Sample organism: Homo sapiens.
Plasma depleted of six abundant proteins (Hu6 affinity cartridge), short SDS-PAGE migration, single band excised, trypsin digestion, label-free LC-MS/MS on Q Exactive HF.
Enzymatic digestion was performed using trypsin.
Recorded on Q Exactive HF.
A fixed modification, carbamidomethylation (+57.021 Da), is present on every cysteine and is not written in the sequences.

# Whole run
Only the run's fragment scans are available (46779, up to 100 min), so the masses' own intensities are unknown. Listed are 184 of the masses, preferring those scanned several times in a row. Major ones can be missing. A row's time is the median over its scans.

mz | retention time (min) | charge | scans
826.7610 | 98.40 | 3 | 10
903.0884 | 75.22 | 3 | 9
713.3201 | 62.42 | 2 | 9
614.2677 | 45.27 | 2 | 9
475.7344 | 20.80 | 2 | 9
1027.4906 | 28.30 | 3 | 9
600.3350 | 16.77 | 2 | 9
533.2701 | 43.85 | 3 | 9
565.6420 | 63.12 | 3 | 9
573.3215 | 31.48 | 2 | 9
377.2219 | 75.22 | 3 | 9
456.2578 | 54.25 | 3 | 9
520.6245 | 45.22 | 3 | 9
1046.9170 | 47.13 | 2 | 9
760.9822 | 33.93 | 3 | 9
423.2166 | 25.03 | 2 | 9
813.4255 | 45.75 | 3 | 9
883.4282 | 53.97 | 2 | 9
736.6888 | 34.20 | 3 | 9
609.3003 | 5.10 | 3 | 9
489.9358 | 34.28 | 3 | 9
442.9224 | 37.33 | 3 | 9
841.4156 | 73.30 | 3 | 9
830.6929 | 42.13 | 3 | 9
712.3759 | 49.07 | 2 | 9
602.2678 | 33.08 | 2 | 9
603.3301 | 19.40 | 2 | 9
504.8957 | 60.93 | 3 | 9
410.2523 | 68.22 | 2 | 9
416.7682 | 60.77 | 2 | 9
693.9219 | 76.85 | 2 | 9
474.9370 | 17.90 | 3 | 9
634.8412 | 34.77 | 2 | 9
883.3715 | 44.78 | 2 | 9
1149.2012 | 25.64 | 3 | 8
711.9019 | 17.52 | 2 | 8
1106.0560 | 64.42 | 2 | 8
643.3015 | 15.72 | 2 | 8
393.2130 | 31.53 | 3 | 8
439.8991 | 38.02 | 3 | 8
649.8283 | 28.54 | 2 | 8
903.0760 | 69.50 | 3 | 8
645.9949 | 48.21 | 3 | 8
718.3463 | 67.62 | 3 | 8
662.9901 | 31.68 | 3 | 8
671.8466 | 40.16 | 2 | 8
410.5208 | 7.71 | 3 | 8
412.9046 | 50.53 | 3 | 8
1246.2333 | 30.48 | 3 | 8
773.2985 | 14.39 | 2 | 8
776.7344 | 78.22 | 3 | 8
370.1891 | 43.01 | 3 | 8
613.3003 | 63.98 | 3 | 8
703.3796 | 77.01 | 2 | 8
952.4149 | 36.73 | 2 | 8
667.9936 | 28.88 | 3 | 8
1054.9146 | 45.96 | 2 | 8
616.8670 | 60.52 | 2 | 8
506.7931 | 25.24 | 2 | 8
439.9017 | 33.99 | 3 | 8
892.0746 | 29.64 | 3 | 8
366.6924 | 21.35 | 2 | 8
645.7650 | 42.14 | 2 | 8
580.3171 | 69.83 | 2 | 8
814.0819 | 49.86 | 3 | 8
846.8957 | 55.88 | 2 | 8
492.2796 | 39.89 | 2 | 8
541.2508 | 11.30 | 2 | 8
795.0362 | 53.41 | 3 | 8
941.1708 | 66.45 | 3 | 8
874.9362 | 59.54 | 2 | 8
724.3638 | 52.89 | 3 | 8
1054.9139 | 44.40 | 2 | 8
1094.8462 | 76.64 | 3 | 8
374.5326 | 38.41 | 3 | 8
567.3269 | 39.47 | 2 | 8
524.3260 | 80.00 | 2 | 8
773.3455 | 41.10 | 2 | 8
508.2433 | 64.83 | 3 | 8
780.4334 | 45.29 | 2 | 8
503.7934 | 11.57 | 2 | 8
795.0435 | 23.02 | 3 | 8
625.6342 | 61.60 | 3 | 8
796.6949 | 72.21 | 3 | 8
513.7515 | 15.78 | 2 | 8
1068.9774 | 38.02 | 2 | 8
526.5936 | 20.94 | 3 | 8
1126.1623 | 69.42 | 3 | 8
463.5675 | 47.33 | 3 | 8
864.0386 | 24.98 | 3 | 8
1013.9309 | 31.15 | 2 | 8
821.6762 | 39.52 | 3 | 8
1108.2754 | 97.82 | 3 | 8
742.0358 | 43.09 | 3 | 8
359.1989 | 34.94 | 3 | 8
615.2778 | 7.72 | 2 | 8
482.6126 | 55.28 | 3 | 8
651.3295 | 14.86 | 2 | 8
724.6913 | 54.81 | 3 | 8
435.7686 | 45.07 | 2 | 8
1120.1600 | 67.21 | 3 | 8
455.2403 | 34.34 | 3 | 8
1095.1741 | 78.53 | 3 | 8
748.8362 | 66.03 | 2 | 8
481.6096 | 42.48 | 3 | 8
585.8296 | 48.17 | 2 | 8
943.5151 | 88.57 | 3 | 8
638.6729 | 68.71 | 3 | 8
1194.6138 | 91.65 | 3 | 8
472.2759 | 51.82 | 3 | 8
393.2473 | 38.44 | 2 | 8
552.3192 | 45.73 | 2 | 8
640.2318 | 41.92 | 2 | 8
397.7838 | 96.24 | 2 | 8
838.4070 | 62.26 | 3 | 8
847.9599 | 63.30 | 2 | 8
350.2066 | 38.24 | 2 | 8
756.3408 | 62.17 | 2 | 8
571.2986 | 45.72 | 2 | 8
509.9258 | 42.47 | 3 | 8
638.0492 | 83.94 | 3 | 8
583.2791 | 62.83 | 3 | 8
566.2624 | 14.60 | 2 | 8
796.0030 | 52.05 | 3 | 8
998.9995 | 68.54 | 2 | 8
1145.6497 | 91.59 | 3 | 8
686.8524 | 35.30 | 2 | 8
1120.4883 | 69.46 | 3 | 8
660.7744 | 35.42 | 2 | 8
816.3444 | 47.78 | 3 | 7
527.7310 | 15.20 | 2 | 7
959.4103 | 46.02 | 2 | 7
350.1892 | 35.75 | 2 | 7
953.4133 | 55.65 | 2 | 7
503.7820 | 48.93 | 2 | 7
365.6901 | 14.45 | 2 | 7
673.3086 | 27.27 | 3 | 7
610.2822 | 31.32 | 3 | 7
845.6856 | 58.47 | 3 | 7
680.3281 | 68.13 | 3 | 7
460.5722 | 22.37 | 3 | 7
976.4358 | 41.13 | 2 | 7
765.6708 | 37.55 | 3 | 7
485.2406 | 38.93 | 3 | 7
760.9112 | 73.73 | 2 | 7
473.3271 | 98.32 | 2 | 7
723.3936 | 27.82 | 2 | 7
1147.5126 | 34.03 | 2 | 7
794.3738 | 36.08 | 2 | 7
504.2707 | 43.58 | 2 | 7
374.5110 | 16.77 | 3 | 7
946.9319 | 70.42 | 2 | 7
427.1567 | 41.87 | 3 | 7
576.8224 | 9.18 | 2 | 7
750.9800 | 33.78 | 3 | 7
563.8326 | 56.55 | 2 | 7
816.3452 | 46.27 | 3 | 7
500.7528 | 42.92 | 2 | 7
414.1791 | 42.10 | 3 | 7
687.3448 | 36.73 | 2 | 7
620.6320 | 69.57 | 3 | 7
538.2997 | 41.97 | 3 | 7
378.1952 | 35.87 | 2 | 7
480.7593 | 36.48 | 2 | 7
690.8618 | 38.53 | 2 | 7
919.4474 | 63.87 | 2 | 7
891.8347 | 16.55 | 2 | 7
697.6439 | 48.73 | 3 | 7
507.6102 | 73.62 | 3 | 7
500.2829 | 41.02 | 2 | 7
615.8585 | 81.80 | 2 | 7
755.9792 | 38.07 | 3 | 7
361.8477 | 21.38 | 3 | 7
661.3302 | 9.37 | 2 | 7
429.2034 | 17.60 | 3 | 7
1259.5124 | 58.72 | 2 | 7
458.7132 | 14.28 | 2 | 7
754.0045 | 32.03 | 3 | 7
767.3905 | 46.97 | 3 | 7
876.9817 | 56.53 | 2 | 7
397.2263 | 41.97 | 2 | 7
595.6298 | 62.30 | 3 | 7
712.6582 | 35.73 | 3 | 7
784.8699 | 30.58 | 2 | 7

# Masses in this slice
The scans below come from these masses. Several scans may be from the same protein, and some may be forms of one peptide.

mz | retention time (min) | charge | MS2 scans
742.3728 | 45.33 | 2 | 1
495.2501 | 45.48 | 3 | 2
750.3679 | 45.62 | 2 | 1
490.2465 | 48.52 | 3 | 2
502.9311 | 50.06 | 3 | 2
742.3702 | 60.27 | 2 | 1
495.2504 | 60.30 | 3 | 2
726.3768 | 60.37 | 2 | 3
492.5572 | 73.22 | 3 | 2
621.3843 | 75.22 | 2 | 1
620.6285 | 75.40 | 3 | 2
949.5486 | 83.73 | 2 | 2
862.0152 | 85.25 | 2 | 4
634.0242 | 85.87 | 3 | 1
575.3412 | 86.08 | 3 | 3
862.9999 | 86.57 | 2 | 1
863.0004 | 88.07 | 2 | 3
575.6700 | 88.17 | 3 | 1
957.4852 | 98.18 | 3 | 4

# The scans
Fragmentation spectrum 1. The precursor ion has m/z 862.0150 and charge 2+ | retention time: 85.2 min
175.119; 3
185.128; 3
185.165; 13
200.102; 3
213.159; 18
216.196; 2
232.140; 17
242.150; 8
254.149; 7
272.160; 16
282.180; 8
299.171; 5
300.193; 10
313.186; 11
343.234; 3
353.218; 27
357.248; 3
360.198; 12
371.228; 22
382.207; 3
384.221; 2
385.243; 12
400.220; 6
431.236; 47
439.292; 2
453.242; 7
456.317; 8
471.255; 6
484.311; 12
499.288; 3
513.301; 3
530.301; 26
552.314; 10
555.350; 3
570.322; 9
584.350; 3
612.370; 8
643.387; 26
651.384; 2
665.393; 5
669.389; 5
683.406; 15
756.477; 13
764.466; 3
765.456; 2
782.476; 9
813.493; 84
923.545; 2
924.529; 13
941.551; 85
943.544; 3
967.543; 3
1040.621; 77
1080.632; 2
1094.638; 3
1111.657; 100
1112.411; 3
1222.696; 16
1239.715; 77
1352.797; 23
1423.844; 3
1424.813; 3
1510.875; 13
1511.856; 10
Ranked matches:
1. VLSALQAVQGLLVAQGR (prob. 0.99)
Protein: Angiotensinogen (AGT, P01019)
Marked peaks:
175.119: y1
232.140: y2
360.198: y3
431.236: y4
530.301: y5
643.387: y6
756.477: y7
813.493: y8
941.551: y9
1040.621: y10
1111.657: y11
1239.715: y12
1352.797: y13
1423.844: y14
1510.875: y15
213.159: b2
300.193: b3
371.228: b4
484.311: b5
612.370: b6
683.406: b7
782.476: b8
1080.632: b11
924.529: y9-17
1094.638: y11-17
1222.696: y12-17
282.180: b3-18
353.218: b4-18
665.393: b7-18
764.466: b8-18
765.456: b8-17
185.165: a2
343.234: a4
456.317: a5
185.128: int. AL
200.102: int. QA
242.150: int. LQ
254.149: int. LSA-18
272.160: int. LSA
299.171: int. QAV
313.186: int. ALQ
384.221: int. ALQA
385.243: int. LSAL
400.220: int. SALQ

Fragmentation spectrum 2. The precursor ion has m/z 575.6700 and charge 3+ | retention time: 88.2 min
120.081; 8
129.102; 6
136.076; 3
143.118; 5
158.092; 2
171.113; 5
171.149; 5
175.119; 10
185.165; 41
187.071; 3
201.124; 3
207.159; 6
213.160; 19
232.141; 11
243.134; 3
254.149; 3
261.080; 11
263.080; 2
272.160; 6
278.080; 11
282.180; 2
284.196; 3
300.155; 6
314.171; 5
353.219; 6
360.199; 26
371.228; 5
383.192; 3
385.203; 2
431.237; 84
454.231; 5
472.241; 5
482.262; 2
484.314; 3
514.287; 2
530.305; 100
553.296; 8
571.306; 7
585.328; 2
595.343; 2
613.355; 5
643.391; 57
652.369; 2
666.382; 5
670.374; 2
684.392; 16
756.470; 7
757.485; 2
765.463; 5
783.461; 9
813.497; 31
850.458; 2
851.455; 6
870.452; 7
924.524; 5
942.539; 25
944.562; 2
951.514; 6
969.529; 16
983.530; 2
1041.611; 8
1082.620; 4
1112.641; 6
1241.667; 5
Against scan 1, the neutral mass is about 1.97 Da heavier. Shared peaks include that scan's y1, y2, y3, y4, y5, y6, y7 and y8. Moved by the same mass: scan 1's b11 to 1082.620.
Ranked matches:
1. VLSALQ(deam)AVQ(deam)GLLVAQGR (prob. 0.99)
Protein: Angiotensinogen (AGT, P01019)
Marked peaks:
175.119: y1
232.141: y2
360.199: y3
431.237: y4
530.305: y5
643.391: y6
756.470: y7
813.497: y8
942.539: y9
1041.611: y10
1112.641: y11
213.160: b2
371.228: b4
484.314: b5
613.355: b6
684.392: b7
783.461: b8
969.529: b10
1082.620: b11
158.092: y1-17
282.180: b3-18
353.219: b4-18
595.343: b6-18
666.382: b7-18
951.514: b10-18
185.165: a2
143.118: int. AV-28
171.113: int. AV
187.071: int. Q(deam)G
201.124: int. LS
243.134: int. LQ(deam)
254.149: int. LSA-18
272.160: int. LSA
284.196: int. GLL
300.155: int. Q(deam)AV
314.171: int. ALQ(deam)

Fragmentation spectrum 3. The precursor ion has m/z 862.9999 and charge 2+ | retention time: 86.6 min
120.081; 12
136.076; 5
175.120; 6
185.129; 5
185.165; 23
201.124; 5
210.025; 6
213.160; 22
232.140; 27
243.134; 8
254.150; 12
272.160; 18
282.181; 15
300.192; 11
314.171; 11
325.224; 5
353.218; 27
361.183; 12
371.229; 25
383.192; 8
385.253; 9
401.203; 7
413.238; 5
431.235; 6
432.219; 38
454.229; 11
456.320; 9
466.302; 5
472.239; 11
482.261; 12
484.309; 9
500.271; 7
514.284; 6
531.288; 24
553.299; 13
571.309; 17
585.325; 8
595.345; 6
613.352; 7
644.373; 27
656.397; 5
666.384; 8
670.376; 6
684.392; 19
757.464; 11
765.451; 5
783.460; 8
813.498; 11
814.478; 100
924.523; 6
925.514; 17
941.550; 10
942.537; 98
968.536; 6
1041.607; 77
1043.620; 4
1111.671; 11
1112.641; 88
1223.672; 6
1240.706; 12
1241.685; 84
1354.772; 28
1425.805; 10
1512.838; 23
The same neutral mass as scan 2, in a different charge state, but 2 min earlier. A modification may sit on another residue here, which would move the fragments between the two sites. The peaks in common include scan 2's b6, b7, b8, y1, y2, y9, y10 and y11.
Ranked matches:
1. VLSALQ(deam)AVQGLLVAQ(deam)GR (prob. 0.99)
Protein: Angiotensinogen (AGT, P01019)
Marked peaks:
175.120: y1
232.140: y2
361.183: y3
432.219: y4
531.288: y5
644.373: y6
814.478: y8
942.537: y9
1041.607: y10
1112.641: y11
1241.685: y12
1354.772: y13
1425.805: y14
1512.838: y15
213.160: b2
300.192: b3
371.229: b4
484.309: b5
613.352: b6
684.392: b7
783.460: b8
968.536: b10
925.514: y9-17
282.181: b3-18
353.218: b4-18
466.302: b5-18
595.345: b6-18
666.384: b7-18
765.451: b8-18
185.165: a2
456.320: a5
656.397: a7
185.129: int. AL
201.124: int. LS
243.134: int. LQ(deam)
254.150: int. LSA-18
272.160: int. LSA
314.171: int. ALQ(deam)
401.203: int. SALQ(deam)
413.238: int. LQ(deam)AV

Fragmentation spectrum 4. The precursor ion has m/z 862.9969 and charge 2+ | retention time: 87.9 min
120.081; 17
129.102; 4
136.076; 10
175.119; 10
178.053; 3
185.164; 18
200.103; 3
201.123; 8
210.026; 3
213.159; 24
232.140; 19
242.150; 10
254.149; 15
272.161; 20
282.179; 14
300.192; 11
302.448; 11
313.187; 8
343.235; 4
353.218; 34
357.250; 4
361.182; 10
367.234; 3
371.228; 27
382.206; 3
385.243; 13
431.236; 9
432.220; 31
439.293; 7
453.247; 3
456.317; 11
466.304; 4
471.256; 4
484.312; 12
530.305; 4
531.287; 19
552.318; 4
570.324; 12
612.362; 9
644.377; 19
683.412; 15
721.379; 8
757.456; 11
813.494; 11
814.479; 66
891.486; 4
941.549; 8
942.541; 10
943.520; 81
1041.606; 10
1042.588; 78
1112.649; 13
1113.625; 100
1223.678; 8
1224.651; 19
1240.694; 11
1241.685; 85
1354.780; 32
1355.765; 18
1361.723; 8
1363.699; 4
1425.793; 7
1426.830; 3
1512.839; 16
The same precursor as scan 3. A modification may sit on another residue here, which would move the fragments between the two sites. The peaks in common include scan 3's y4, y5, y6, y8, y12, y13, y14 and y15.
Ranked matches:
1. VLSALQAVQ(deam)GLLVAQ(deam)GR (prob. 0.99)
Protein: Angiotensinogen (AGT, P01019)
Marked peaks:
175.119: y1
232.140: y2
361.182: y3
432.220: y4
531.287: y5
644.377: y6
757.456: y7
814.479: y8
943.520: y9
1042.588: y10
1113.625: y11
1241.685: y12
1354.780: y13
1425.793: y14
1512.839: y15
213.159: b2
300.192: b3
371.228: b4
484.312: b5
683.412: b7
1224.651: y12-17
282.179: b3-18
353.218: b4-18
466.304: b5-18
185.164: a2
343.235: a4
456.317: a5
200.103: int. QA
201.123: int. LS
242.150: int. LQ
254.149: int. LSA-18
272.161: int. LSA
313.187: int. ALQ
385.243: int. LSAL

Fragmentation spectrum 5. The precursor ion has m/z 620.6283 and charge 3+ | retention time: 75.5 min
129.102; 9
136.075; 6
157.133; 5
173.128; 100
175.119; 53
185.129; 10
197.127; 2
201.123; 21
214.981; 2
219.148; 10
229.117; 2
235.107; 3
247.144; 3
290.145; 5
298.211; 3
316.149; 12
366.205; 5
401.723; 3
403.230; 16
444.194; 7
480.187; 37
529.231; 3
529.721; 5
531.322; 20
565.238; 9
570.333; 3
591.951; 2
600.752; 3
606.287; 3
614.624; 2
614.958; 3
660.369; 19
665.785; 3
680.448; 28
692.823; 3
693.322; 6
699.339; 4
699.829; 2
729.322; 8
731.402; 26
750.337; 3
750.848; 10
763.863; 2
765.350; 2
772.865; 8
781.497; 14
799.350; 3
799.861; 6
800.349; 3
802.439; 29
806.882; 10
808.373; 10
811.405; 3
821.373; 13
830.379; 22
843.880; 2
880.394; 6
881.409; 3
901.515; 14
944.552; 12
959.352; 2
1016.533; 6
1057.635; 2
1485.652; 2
Ranked matches:
1. SLDFTELDVAAEKIDR, carrying a calcium ion in place of two protons (+37.947 Da) at an undetermined site (prob. 0.90)
Protein: Angiotensinogen (AGT, P01019)
Marked peaks:
175.119: y1
290.145: y2
403.230: y3
531.322: y4
660.369: y5
731.402: y6
366.205: y6^2
802.439: y7
401.723: y7^2
901.515: y8
1016.533: y9
699.339: y12^2
772.865: y13^2
830.379: y14^2
201.123: b2
316.149: b3
729.322: b13^2
763.863: y13-18^2
821.373: y14-18^2
173.128: a2
614.624: p-18^3
614.958: p-17^3
229.117: int. LD

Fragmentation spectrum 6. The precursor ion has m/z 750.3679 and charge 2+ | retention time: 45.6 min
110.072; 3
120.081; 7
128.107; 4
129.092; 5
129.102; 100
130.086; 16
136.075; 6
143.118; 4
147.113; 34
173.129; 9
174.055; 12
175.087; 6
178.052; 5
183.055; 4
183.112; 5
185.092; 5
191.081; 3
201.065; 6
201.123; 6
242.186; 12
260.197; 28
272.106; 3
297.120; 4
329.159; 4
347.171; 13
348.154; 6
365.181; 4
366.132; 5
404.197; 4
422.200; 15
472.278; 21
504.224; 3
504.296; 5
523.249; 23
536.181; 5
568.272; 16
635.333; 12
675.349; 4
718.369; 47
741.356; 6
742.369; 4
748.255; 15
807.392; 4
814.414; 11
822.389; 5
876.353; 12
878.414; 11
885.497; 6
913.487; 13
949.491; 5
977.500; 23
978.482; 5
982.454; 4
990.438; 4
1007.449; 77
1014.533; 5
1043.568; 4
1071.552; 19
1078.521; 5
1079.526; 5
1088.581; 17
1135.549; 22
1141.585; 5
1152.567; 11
Ranked matches:
1. IDRFM(ox)QAVTGW(diox)K (prob. 0.90)
Protein: Angiotensinogen (AGT, P01019)
Marked peaks:
147.113: y1
365.181: y2
422.200: y3
523.249: y4
807.392: b6
404.197: b6^2
878.414: b7
977.500: b8
1078.521: b9
1135.549: b10
568.272: b10^2
129.102: y1-18
130.086: y1-17
347.171: y2-18
348.154: y2-17
675.349: y6-18
814.414: b7-64
913.487: b8-64
1014.533: b9-64
1071.552: b10-64
201.123: a2
949.491: a8
718.369: p-64^2
741.356: p-18^2
120.081: imm. F
1079.526: b9+i

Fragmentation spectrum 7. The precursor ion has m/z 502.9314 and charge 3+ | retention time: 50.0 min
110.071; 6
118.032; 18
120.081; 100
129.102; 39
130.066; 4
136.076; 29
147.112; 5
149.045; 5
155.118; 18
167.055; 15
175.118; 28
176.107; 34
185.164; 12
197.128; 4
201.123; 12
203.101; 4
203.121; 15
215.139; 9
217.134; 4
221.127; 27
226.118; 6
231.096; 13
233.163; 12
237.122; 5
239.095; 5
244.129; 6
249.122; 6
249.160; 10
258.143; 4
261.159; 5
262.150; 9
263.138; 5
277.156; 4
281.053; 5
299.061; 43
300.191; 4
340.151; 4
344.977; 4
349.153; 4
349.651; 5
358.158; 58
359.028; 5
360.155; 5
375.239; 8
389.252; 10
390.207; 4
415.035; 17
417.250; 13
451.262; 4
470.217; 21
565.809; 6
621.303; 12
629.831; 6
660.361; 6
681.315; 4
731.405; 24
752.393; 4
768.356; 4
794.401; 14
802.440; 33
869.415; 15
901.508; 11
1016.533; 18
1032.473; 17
Relative to scan 5, this peptide measures about 353.09 Da lighter. The peaks in common include that scan's y1, y5, y6, y7, y8 and y9.
Ranked matches:
1. FTELDVAAEKIDR (prob. 0.99)
Protein: Angiotensinogen (AGT, P01019)
Marked peaks:
175.118: y1
660.361: y5
731.405: y6
802.440: y7
901.508: y8
451.262: y8^2
1016.533: y9
629.831: y11^2
249.122: b2
360.155: b3-18
221.127: a2
340.151: int. ELD-18
358.158: int. ELD
120.081: imm. F

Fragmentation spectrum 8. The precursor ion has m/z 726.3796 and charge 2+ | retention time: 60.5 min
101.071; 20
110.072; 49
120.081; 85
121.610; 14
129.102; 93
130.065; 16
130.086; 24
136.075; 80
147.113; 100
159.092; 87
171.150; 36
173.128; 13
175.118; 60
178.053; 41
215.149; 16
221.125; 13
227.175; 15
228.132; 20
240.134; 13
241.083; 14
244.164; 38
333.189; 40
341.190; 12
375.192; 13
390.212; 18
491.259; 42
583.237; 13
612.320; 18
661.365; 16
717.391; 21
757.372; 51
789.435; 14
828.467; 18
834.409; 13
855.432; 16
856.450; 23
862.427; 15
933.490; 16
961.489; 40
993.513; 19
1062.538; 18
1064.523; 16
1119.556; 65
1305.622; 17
Ranked matches:
1. IDRFMQAVTGWK (prob. 0.99)
Protein: Angiotensinogen (AGT, P01019)
Marked peaks:
147.113: y1
333.189: y2
390.212: y3
491.259: y4
661.365: y6
612.320: y10^2
862.427: b7
961.489: b8
1062.538: b9
1119.556: b10
129.102: y1-18
130.086: y1-17
933.490: a8
101.071: imm. Q
120.081: imm. F
159.092: imm. W

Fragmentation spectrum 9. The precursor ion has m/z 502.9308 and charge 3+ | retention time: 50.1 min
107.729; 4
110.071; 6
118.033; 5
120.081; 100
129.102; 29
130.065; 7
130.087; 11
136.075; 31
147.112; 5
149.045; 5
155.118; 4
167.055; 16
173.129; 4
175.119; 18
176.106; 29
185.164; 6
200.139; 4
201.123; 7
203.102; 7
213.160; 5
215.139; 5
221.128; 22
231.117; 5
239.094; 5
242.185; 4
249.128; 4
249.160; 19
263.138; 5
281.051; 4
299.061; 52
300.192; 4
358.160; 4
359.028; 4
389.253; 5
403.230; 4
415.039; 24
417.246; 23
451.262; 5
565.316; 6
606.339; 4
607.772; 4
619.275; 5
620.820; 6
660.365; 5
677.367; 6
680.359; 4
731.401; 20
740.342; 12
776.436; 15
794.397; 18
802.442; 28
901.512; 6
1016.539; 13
The same precursor as scan 7 and at about the same time. The peaks in common include that scan's y1, y5, y6, y7, y8, y8^2 and y9.
Ranked matches:
1. FTELDVAAEKIDR (prob. 0.99)
Protein: Angiotensinogen (AGT, P01019)
Marked peaks:
175.119: y1
403.230: y3
660.365: y5
731.401: y6
802.442: y7
901.512: y8
451.262: y8^2
1016.539: y9
565.316: y10^2
680.359: y12^2
231.117: b2-18
221.128: a2
358.160: int. ELD
120.081: imm. F

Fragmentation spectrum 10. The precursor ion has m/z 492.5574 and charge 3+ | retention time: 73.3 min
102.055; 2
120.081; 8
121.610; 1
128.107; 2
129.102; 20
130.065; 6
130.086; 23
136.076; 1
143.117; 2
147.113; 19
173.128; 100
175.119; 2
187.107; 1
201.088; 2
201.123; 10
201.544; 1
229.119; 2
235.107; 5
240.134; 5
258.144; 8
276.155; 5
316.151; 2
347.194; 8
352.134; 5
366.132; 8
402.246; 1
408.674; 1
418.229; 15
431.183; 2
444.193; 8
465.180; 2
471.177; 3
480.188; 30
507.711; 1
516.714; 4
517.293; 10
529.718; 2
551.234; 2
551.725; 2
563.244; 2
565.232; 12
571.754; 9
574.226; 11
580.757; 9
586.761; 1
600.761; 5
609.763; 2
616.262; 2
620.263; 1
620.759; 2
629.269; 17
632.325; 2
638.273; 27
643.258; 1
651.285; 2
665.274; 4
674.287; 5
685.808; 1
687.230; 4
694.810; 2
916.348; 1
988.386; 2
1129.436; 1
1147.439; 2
Compared with scan 5, this peptide measures about 384.21 Da lighter. Shared peaks include scan 5's b2 and b3. Moved by the same mass: scan 5's y4 to 147.113 (y1 here), y5 to 276.155 (y2 here), y6 to 347.194 (y3 here), y7 to 418.229 (y4 here), y8 to 517.293 (y5 here).
Ranked matches:
1. SLDFTELDVAAEK plus a calcium ion in place of two protons (+37.947 Da), site not determined (prob. 0.90)
Protein: Angiotensinogen (AGT, P01019)
Marked peaks:
147.113: y1
276.155: y2
347.194: y3
418.229: y4
517.293: y5
632.325: y6
580.757: y10^2
638.273: y11^2
694.810: y12^2
201.123: b2
316.151: b3
129.102: y1-18
130.086: y1-17
258.144: y2-18
571.754: y10-18^2
629.269: y11-18^2
685.808: y12-18^2
173.128: a2
201.088: int. AE
229.119: int. LD
102.055: imm. E
120.081: imm. F

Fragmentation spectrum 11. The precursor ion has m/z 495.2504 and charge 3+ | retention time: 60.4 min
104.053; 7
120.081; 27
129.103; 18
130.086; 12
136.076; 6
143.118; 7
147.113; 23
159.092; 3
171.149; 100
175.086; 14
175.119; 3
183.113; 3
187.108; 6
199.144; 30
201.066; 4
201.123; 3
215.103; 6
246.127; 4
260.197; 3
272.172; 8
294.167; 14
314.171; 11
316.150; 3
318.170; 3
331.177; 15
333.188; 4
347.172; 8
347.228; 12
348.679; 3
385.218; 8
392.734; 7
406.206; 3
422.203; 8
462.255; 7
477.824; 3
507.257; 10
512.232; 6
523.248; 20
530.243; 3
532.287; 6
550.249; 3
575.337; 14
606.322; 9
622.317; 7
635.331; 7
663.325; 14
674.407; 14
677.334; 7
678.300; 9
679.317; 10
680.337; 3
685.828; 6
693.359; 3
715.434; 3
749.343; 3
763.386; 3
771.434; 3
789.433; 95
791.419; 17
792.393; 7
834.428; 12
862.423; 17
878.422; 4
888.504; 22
Against scan 6, this peptide measures about 15.99 Da lighter. Shared peaks include that scan's y1, y3 and y4. Shifted by that mass: scan 6's b7 to 862.423.
Ranked matches:
1. IDRFMQAVTGW(diox)K (prob. 0.85)
Protein: Angiotensinogen (AGT, P01019)
Marked peaks:
147.113: y1
422.203: y3
523.248: y4
622.317: y5
693.359: y6
685.828: y11^2
385.218: b3
532.287: b4
663.325: b5
862.423: b7
129.103: y1-18
130.086: y1-17
347.172: y2-18
201.123: a2
635.331: a5
834.428: a7
104.053: imm. M
120.081: imm. F
159.092: imm. W

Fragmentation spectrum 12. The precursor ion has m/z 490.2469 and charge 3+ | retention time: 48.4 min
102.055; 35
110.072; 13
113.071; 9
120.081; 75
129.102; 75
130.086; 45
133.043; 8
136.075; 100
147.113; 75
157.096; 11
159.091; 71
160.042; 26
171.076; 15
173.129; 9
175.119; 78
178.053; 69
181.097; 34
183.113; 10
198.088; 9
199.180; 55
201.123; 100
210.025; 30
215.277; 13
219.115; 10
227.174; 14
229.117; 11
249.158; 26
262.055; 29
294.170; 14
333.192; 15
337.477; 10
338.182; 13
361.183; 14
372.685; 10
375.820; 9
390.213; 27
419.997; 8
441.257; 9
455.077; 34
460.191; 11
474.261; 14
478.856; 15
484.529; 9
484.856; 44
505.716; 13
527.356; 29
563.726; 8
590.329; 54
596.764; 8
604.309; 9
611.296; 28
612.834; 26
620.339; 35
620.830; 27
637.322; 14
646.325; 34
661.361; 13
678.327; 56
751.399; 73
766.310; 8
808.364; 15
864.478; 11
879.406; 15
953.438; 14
Relative to scan 8, the neutral mass is about 16.97 Da heavier. Recurring here: scan 8's y1, y2, y3 and y6. Moved by the same mass: scan 8's b7 to 879.406.
Ranked matches:
1. IDRFM(ox)Q(deam)AVTGWK (prob. 0.98)
Protein: Angiotensinogen (AGT, P01019)
Marked peaks:
147.113: y1
333.192: y2
390.213: y3
590.329: y5
661.361: y6
678.327: y11^2
229.117: b2
808.364: b6
879.406: b7
129.102: y1-18
130.086: y1-17
646.325: y11-64^2
201.123: a2
120.081: imm. F
159.091: imm. W

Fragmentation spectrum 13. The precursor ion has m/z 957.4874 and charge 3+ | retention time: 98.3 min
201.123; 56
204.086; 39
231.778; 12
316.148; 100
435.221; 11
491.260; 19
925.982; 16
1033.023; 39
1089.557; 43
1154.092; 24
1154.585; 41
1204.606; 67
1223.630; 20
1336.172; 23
Relative to scan 5, this peptide measures about 1010.58 Da heavier. The peaks in common include scan 5's b2 and b3. Shifted by that mass, divided by the ion's charge: scan 5's y12^2 to 1204.606 (y21^2 here).
Ranked matches:
1. SLDFTELDVAAEKIDRFMQAVTGWK (prob. 0.90)
Protein: Angiotensinogen (AGT, P01019)
Marked peaks:
491.260: y4
1223.630: y10
925.982: y16^2
1033.023: y18^2
1089.557: y19^2
1154.092: y20^2
1204.606: y21^2
201.123: b2
316.148: b3
1154.585: y20^2+i

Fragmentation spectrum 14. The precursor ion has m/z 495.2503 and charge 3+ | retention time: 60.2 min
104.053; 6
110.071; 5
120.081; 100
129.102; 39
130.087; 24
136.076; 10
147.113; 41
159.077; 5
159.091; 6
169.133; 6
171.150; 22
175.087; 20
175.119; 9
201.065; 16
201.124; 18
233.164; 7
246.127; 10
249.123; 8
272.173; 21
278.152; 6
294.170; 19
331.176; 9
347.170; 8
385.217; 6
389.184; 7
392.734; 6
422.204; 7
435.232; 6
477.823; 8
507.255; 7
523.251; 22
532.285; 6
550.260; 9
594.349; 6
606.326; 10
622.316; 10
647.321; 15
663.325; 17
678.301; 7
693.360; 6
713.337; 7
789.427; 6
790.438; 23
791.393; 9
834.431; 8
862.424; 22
The same precursor as scan 11 and at about the same time. The peaks in common include scan 11's b4, b5, b7, y1, y3, y4, y5 and y6.
Ranked matches:
1. IDRFMQAVTGW(diox)K (prob. 0.90)
Protein: Angiotensinogen (AGT, P01019)
Marked peaks:
147.113: y1
422.204: y3
523.251: y4
622.316: y5
693.360: y6
550.260: y9^2
385.217: b3
532.285: b4
663.325: b5
791.393: b6
862.424: b7
129.102: y1-18
130.087: y1-17
347.170: y2-18
201.124: a2
834.431: a7
159.077: int. TG
104.053: imm. M
120.081: imm. F
159.091: imm. W

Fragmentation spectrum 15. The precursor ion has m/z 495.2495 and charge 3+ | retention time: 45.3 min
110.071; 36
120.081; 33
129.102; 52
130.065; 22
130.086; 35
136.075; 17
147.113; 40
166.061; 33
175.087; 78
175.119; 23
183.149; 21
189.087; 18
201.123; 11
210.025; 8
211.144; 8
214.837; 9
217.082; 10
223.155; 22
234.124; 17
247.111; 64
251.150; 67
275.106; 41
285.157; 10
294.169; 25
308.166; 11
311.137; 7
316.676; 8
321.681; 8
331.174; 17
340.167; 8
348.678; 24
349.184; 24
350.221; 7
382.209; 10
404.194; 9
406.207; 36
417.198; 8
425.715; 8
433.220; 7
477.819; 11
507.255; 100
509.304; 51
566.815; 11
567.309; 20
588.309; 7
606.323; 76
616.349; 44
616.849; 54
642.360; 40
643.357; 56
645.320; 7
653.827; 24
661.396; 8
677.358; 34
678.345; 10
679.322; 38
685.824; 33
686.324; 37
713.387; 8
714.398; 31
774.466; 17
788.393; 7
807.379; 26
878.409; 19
Against scan 6, the neutral mass is about 15.99 Da lighter. The peaks in common include that scan's b6, b6^2, b7 and y1. Shifted by that mass: scan 6's y2 to 349.184, y3 to 406.207, y4 to 507.255.
Ranked matches:
1. IDRFM(ox)QAVTGW(ox)K (prob. 0.90)
Protein: Angiotensinogen (AGT, P01019)
Marked peaks:
147.113: y1
349.184: y2
406.207: y3
507.255: y4
606.323: y5
677.358: y6
685.824: y11^2
679.322: b5
340.167: b5^2
807.379: b6
404.194: b6^2
878.409: b7
129.102: y1-18
130.086: y1-17
331.174: y2-18
588.309: y5-18
788.393: y7-17
653.827: y11-64^2
201.123: a2
120.081: imm. F
686.324: y11^2+i

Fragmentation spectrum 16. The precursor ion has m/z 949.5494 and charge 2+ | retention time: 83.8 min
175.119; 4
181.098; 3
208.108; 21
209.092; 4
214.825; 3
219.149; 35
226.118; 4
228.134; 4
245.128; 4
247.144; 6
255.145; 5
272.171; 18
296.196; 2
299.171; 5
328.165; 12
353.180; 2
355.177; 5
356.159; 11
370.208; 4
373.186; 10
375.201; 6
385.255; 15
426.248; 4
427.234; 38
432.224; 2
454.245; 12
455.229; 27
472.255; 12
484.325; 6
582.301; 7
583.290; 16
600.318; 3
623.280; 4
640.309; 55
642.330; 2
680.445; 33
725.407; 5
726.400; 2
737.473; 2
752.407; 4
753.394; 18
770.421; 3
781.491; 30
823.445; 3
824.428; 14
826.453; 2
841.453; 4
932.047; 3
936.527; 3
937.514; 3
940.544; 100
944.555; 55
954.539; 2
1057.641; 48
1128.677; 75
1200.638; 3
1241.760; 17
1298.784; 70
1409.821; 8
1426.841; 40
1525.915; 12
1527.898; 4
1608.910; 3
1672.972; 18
Ranked matches:
1. QPFVQGLALYTPVVLPR (prob. 0.99)
Protein: Angiotensinogen (AGT, P01019)
Marked peaks:
175.119: y1
272.171: y2
385.255: y3
484.325: y4
680.445: y6
781.491: y7
944.555: y8
1057.641: y9
1128.677: y10
1241.760: y11
1298.784: y12
1426.841: y13
1525.915: y14
1672.972: y15
226.118: b2
373.186: b3
472.255: b4
600.318: b5
770.421: b7
841.453: b8
954.539: b9
255.145: y2-17
1409.821: y13-17
208.108: b2-18
209.092: b2-17
355.177: b3-18
356.159: b3-17
454.245: b4-18
455.229: b4-17
582.301: b5-18
583.290: b5-17
640.309: b6-17
752.407: b7-18
753.394: b7-17
823.445: b8-18
824.428: b8-17
936.527: b9-18
937.514: b9-17
1200.638: b11-18
1608.910: b15-18
940.544: p-18^2
219.149: int. FV-28
228.134: int. VQ
245.128: int. PF
247.144: int. FV
296.196: int. PVV
299.171: int. QGL
370.208: int. QGLA
375.201: int. FVQ
432.224: int. FVQG

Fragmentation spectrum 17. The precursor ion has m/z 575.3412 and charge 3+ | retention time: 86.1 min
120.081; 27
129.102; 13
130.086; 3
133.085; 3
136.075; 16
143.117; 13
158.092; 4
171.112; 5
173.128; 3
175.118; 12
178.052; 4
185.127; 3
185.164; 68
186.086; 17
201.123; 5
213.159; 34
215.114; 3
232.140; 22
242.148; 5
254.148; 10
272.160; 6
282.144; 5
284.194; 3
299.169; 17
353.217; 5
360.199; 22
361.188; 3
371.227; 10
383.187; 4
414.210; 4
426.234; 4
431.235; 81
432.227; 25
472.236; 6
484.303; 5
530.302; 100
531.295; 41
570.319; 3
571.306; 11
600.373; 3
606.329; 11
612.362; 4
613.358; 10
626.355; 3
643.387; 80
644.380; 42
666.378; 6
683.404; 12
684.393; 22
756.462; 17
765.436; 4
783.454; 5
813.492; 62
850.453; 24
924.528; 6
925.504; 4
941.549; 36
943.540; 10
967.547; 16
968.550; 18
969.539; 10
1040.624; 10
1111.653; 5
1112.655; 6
Compared with scan 4, the neutral mass is about 0.98 Da lighter. The peaks in common include scan 4's b2, b4, y1 and y2. Moved by the same mass: scan 4's y3 to 360.199, y4 to 431.235, y5 to 530.302, y6 to 643.387, y7 to 756.462.
Ranked matches:
1. VLSALQ(deam)AVQGLLVAQGR (prob. 0.98)
Protein: Angiotensinogen (AGT, P01019)
Marked peaks:
175.118: y1
232.140: y2
360.199: y3
431.235: y4
530.302: y5
643.387: y6
756.462: y7
813.492: y8
941.549: y9
1040.624: y10
1111.653: y11
213.159: b2
371.227: b4
613.358: b6
684.393: b7
783.454: b8
158.092: y1-17
215.114: y2-17
414.210: y4-17
626.355: y6-17
924.528: y9-17
353.217: b4-18
666.378: b7-18
185.164: a2
143.117: int. AV-28
171.112: int. AV
173.128: int. LS-28
185.127: int. AL
186.086: int. QG
201.123: int. LS
254.148: int. LSA-18
272.160: int. LSA
284.194: int. GLL
299.169: int. AVQ
1112.655: y11+i

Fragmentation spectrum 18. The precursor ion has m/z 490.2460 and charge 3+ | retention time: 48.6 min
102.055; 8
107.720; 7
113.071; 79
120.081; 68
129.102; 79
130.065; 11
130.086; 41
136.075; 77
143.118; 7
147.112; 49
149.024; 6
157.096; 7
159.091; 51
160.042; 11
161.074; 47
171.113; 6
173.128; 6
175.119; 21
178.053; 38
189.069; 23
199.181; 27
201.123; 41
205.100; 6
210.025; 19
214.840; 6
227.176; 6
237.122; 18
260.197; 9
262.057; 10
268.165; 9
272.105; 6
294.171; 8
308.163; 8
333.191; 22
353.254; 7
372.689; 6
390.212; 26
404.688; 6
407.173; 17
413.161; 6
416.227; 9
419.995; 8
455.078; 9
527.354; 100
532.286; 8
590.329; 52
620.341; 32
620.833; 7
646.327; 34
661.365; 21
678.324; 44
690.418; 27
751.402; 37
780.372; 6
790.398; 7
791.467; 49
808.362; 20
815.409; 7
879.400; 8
The same precursor as scan 12 and at about the same time. Shared peaks include scan 12's b6, b7, y1, y2, y3, y5, y6 and y11^2.
Ranked matches:
1. IDRFM(ox)Q(deam)AVTGWK (prob. 0.98)
Protein: Angiotensinogen (AGT, P01019)
Marked peaks:
147.112: y1
333.191: y2
390.212: y3
590.329: y5
661.365: y6
790.398: y7
678.324: y11^2
532.286: b4
808.362: b6
404.688: b6^2
879.400: b7
129.102: y1-18
130.086: y1-17
646.327: y11-64^2
201.123: a2
780.372: a6
120.081: imm. F
159.091: imm. W

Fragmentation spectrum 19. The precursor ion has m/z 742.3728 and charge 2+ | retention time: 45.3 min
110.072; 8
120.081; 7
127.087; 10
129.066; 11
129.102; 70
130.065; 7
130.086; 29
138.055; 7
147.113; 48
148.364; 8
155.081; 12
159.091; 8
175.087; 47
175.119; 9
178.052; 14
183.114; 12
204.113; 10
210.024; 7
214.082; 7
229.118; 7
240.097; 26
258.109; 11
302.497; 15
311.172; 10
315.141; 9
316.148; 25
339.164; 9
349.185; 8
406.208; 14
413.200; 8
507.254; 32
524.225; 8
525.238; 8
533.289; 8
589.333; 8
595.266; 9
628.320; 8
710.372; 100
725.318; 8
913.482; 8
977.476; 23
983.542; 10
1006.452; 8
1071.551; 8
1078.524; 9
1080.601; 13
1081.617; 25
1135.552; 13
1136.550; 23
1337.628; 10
Ranked matches:
1. IDRFM(ox)QAVTGW(ox)K (prob. 0.40)
Protein: Angiotensinogen (AGT, P01019), if the peptide is right
Marked peaks:
147.113: y1
349.185: y2
406.208: y3
507.254: y4
628.320: y10^2
229.118: b2
977.476: b8
1078.524: b9
1135.552: b10
1337.628: b11
129.102: y1-18
130.086: y1-17
913.482: b8-64
1071.551: b10-64
710.372: p-64^2
120.081: imm. F
159.091: imm. W

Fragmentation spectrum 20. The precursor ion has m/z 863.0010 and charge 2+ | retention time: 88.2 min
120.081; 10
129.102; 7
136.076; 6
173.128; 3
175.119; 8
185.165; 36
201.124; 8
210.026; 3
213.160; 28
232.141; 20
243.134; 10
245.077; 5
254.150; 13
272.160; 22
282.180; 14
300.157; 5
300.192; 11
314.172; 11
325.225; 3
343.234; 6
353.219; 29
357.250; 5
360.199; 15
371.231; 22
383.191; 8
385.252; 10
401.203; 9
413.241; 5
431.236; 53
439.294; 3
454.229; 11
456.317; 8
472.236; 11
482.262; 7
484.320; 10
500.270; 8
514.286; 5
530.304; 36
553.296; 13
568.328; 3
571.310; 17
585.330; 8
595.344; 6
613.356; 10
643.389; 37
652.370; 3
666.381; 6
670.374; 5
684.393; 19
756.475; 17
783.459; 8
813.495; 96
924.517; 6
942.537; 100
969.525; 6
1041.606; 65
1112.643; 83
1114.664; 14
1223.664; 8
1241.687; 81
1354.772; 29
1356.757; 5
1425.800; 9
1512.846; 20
The same neutral mass as scan 2, in a different charge state and at about the same time. The peaks in common include scan 2's y4, y5, y6, y7, y8, y9, y10 and y11.
Ranked matches:
1. VLSALQ(deam)AVQ(deam)GLLVAQGR (prob. 0.99)
Protein: Angiotensinogen (AGT, P01019)
Marked peaks:
175.119: y1
232.141: y2
360.199: y3
431.236: y4
530.304: y5
643.389: y6
756.475: y7
813.495: y8
942.537: y9
1041.606: y10
1112.643: y11
1241.687: y12
1354.772: y13
1425.800: y14
1512.846: y15
213.160: b2
300.192: b3
371.231: b4
613.356: b6
684.393: b7
783.459: b8
969.525: b10
282.180: b3-18
353.219: b4-18
595.344: b6-18
666.381: b7-18
185.165: a2
343.234: a4
173.128: int. LS-28
201.124: int. LS
243.134: int. LQ(deam)
254.150: int. LSA-18
272.160: int. LSA
300.157: int. Q(deam)AV
314.172: int. ALQ(deam)
401.203: int. SALQ(deam)
413.241: int. LQ(deam)AV

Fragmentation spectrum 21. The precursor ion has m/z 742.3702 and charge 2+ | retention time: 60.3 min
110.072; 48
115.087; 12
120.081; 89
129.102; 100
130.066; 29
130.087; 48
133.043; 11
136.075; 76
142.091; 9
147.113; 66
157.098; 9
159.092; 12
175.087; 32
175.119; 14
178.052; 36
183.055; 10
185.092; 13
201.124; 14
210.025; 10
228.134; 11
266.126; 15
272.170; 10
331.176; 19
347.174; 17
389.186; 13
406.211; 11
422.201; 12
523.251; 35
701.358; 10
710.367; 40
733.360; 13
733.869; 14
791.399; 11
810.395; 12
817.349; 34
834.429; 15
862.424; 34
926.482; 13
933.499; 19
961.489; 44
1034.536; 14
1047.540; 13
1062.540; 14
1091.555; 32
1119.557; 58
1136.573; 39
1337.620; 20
Same neutral mass as scan 14, at another charge and at about the same time. Recurring here: that scan's b7, y1, y3 and y4.
Ranked matches:
1. IDRFMQAVTGW(diox)K (prob. 0.90)
Protein: Angiotensinogen (AGT, P01019)
Marked peaks:
147.113: y1
422.201: y3
523.251: y4
862.424: b7
961.489: b8
1062.540: b9
1119.557: b10
1337.620: b11
129.102: y1-18
130.087: y1-17
347.174: y2-18
201.124: a2
834.429: a7
933.499: a8
733.360: p-18^2
120.081: imm. F
159.092: imm. W

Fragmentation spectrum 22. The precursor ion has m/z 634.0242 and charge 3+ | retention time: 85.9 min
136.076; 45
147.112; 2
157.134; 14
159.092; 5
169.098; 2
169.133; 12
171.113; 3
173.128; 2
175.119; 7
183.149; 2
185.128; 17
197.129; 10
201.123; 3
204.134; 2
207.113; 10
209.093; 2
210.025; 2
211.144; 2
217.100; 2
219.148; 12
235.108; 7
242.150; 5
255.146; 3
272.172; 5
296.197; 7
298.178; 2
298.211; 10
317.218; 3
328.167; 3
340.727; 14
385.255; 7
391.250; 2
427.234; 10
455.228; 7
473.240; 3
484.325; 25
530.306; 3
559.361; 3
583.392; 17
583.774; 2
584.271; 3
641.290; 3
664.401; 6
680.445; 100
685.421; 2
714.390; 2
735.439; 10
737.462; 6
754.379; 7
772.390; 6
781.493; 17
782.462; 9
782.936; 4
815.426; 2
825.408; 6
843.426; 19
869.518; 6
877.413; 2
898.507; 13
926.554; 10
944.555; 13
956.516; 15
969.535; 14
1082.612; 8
Compared with scan 16, this peptide measures about 1.97 Da heavier. The peaks in common include scan 16's y1, y2, y3, y4, y6, y7 and y8. Shifted by that mass: that scan's b7 to 772.390, b8 to 843.426, b9 to 956.516.
Ranked matches:
1. Q(deam)PFVQ(deam)GLALYTPVVLPR (prob. 0.98)
Protein: Angiotensinogen (AGT, P01019)
Marked peaks:
175.119: y1
272.172: y2
385.255: y3
484.325: y4
583.392: y5
680.445: y6
340.727: y6^2
781.493: y7
391.250: y7^2
944.555: y8
473.240: b4
772.390: b7
843.426: b8
956.516: b9
255.146: y2-17
926.554: y8-18
209.093: b2-18
455.228: b4-18
584.271: b5-18
641.290: b6-18
754.379: b7-18
825.408: b8-18
815.426: a8
157.134: int. LA-28
169.133: int. PV-28
171.113: int. GL
183.149: int. LP-28
185.128: int. LA
197.129: int. PV
211.144: int. LP
242.150: int. GLA
296.197: int. PVV
298.178: int. TPV
298.211: int. LAL
136.076: imm. Y

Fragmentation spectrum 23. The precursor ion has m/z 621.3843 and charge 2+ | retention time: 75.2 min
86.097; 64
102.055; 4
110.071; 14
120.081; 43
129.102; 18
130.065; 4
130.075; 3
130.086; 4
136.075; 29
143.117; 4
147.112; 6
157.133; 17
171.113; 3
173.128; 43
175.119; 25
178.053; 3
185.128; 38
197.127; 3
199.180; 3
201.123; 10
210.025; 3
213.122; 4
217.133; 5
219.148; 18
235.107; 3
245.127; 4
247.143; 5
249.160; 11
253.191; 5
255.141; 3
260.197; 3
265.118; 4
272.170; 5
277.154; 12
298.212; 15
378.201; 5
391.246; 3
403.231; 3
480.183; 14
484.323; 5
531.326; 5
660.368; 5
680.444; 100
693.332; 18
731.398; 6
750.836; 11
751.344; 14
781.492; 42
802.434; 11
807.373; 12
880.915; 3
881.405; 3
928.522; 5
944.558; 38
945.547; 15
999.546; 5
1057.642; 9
Against scan 16, the neutral mass is about 656.33 Da lighter. The peaks in common include scan 16's y1, y2, y4, y6, y7, y8 and y9. Shifted by that mass: scan 16's b8 to 185.128 (b2 here), b9 to 298.212 (b3 here).
Ranked matches:
1. LALYTPVVLPR (prob. 0.99)
Protein: Angiotensinogen (AGT, P01019)
Marked peaks:
175.119: y1
272.170: y2
484.323: y4
680.444: y6
781.492: y7
391.246: y7^2
944.558: y8
1057.642: y9
185.128: b2
298.212: b3
255.141: y2-17
157.133: a2
197.127: int. PV
249.160: int. LY-28
265.118: int. YT
277.154: int. LY
378.201: int. LYT
86.097: imm. L/I
136.075: imm. Y

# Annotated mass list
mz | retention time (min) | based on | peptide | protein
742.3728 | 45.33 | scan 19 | IDRFM(ox)QAVTGW(ox)K (only a guess) | AGT, if the peptide is right
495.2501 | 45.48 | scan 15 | IDRFM(ox)QAVTGW(ox)K | AGT
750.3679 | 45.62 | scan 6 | IDRFM(ox)QAVTGW(diox)K | AGT
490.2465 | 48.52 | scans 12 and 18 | IDRFM(ox)Q(deam)AVTGWK | AGT
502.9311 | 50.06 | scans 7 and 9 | FTELDVAAEKIDR | AGT
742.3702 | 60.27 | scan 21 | IDRFMQAVTGW(diox)K | AGT
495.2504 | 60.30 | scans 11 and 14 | IDRFMQAVTGW(diox)K | AGT
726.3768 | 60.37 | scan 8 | IDRFMQAVTGWK | AGT
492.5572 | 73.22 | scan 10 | SLDFTELDVAAEK with a calcium ion in place of two protons (+37.947 Da) (unlocalised) | AGT
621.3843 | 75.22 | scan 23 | LALYTPVVLPR | AGT
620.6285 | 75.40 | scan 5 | SLDFTELDVAAEKIDR plus a calcium ion in place of two protons (+37.947 Da), site not determined | AGT
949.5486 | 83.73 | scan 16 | QPFVQGLALYTPVVLPR | AGT
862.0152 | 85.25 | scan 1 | VLSALQAVQGLLVAQGR | AGT
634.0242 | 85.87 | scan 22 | Q(deam)PFVQ(deam)GLALYTPVVLPR | AGT
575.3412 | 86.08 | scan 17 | VLSALQ(deam)AVQGLLVAQGR | AGT
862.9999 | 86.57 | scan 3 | VLSALQ(deam)AVQGLLVAQ(deam)GR | AGT
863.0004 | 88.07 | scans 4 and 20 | VLSALQ(deam)AVQ(deam)GLLVAQGR | AGT
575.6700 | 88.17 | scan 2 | VLSALQ(deam)AVQ(deam)GLLVAQGR | AGT
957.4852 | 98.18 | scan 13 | SLDFTELDVAAEKIDRFMQAVTGWK | AGT

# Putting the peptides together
- Scans 1, 2, 3, 4, 5, 6, 7, 8, 9, 10, 11, 12, 13, 14, 15, 16, 17, 18, 20, 21, 22 and 23: 8 peptides of Angiotensinogen (AGT, P01019). These scans cover residues 171-187 and 212-253 of its 476 residues. Scan 19 may belong here too.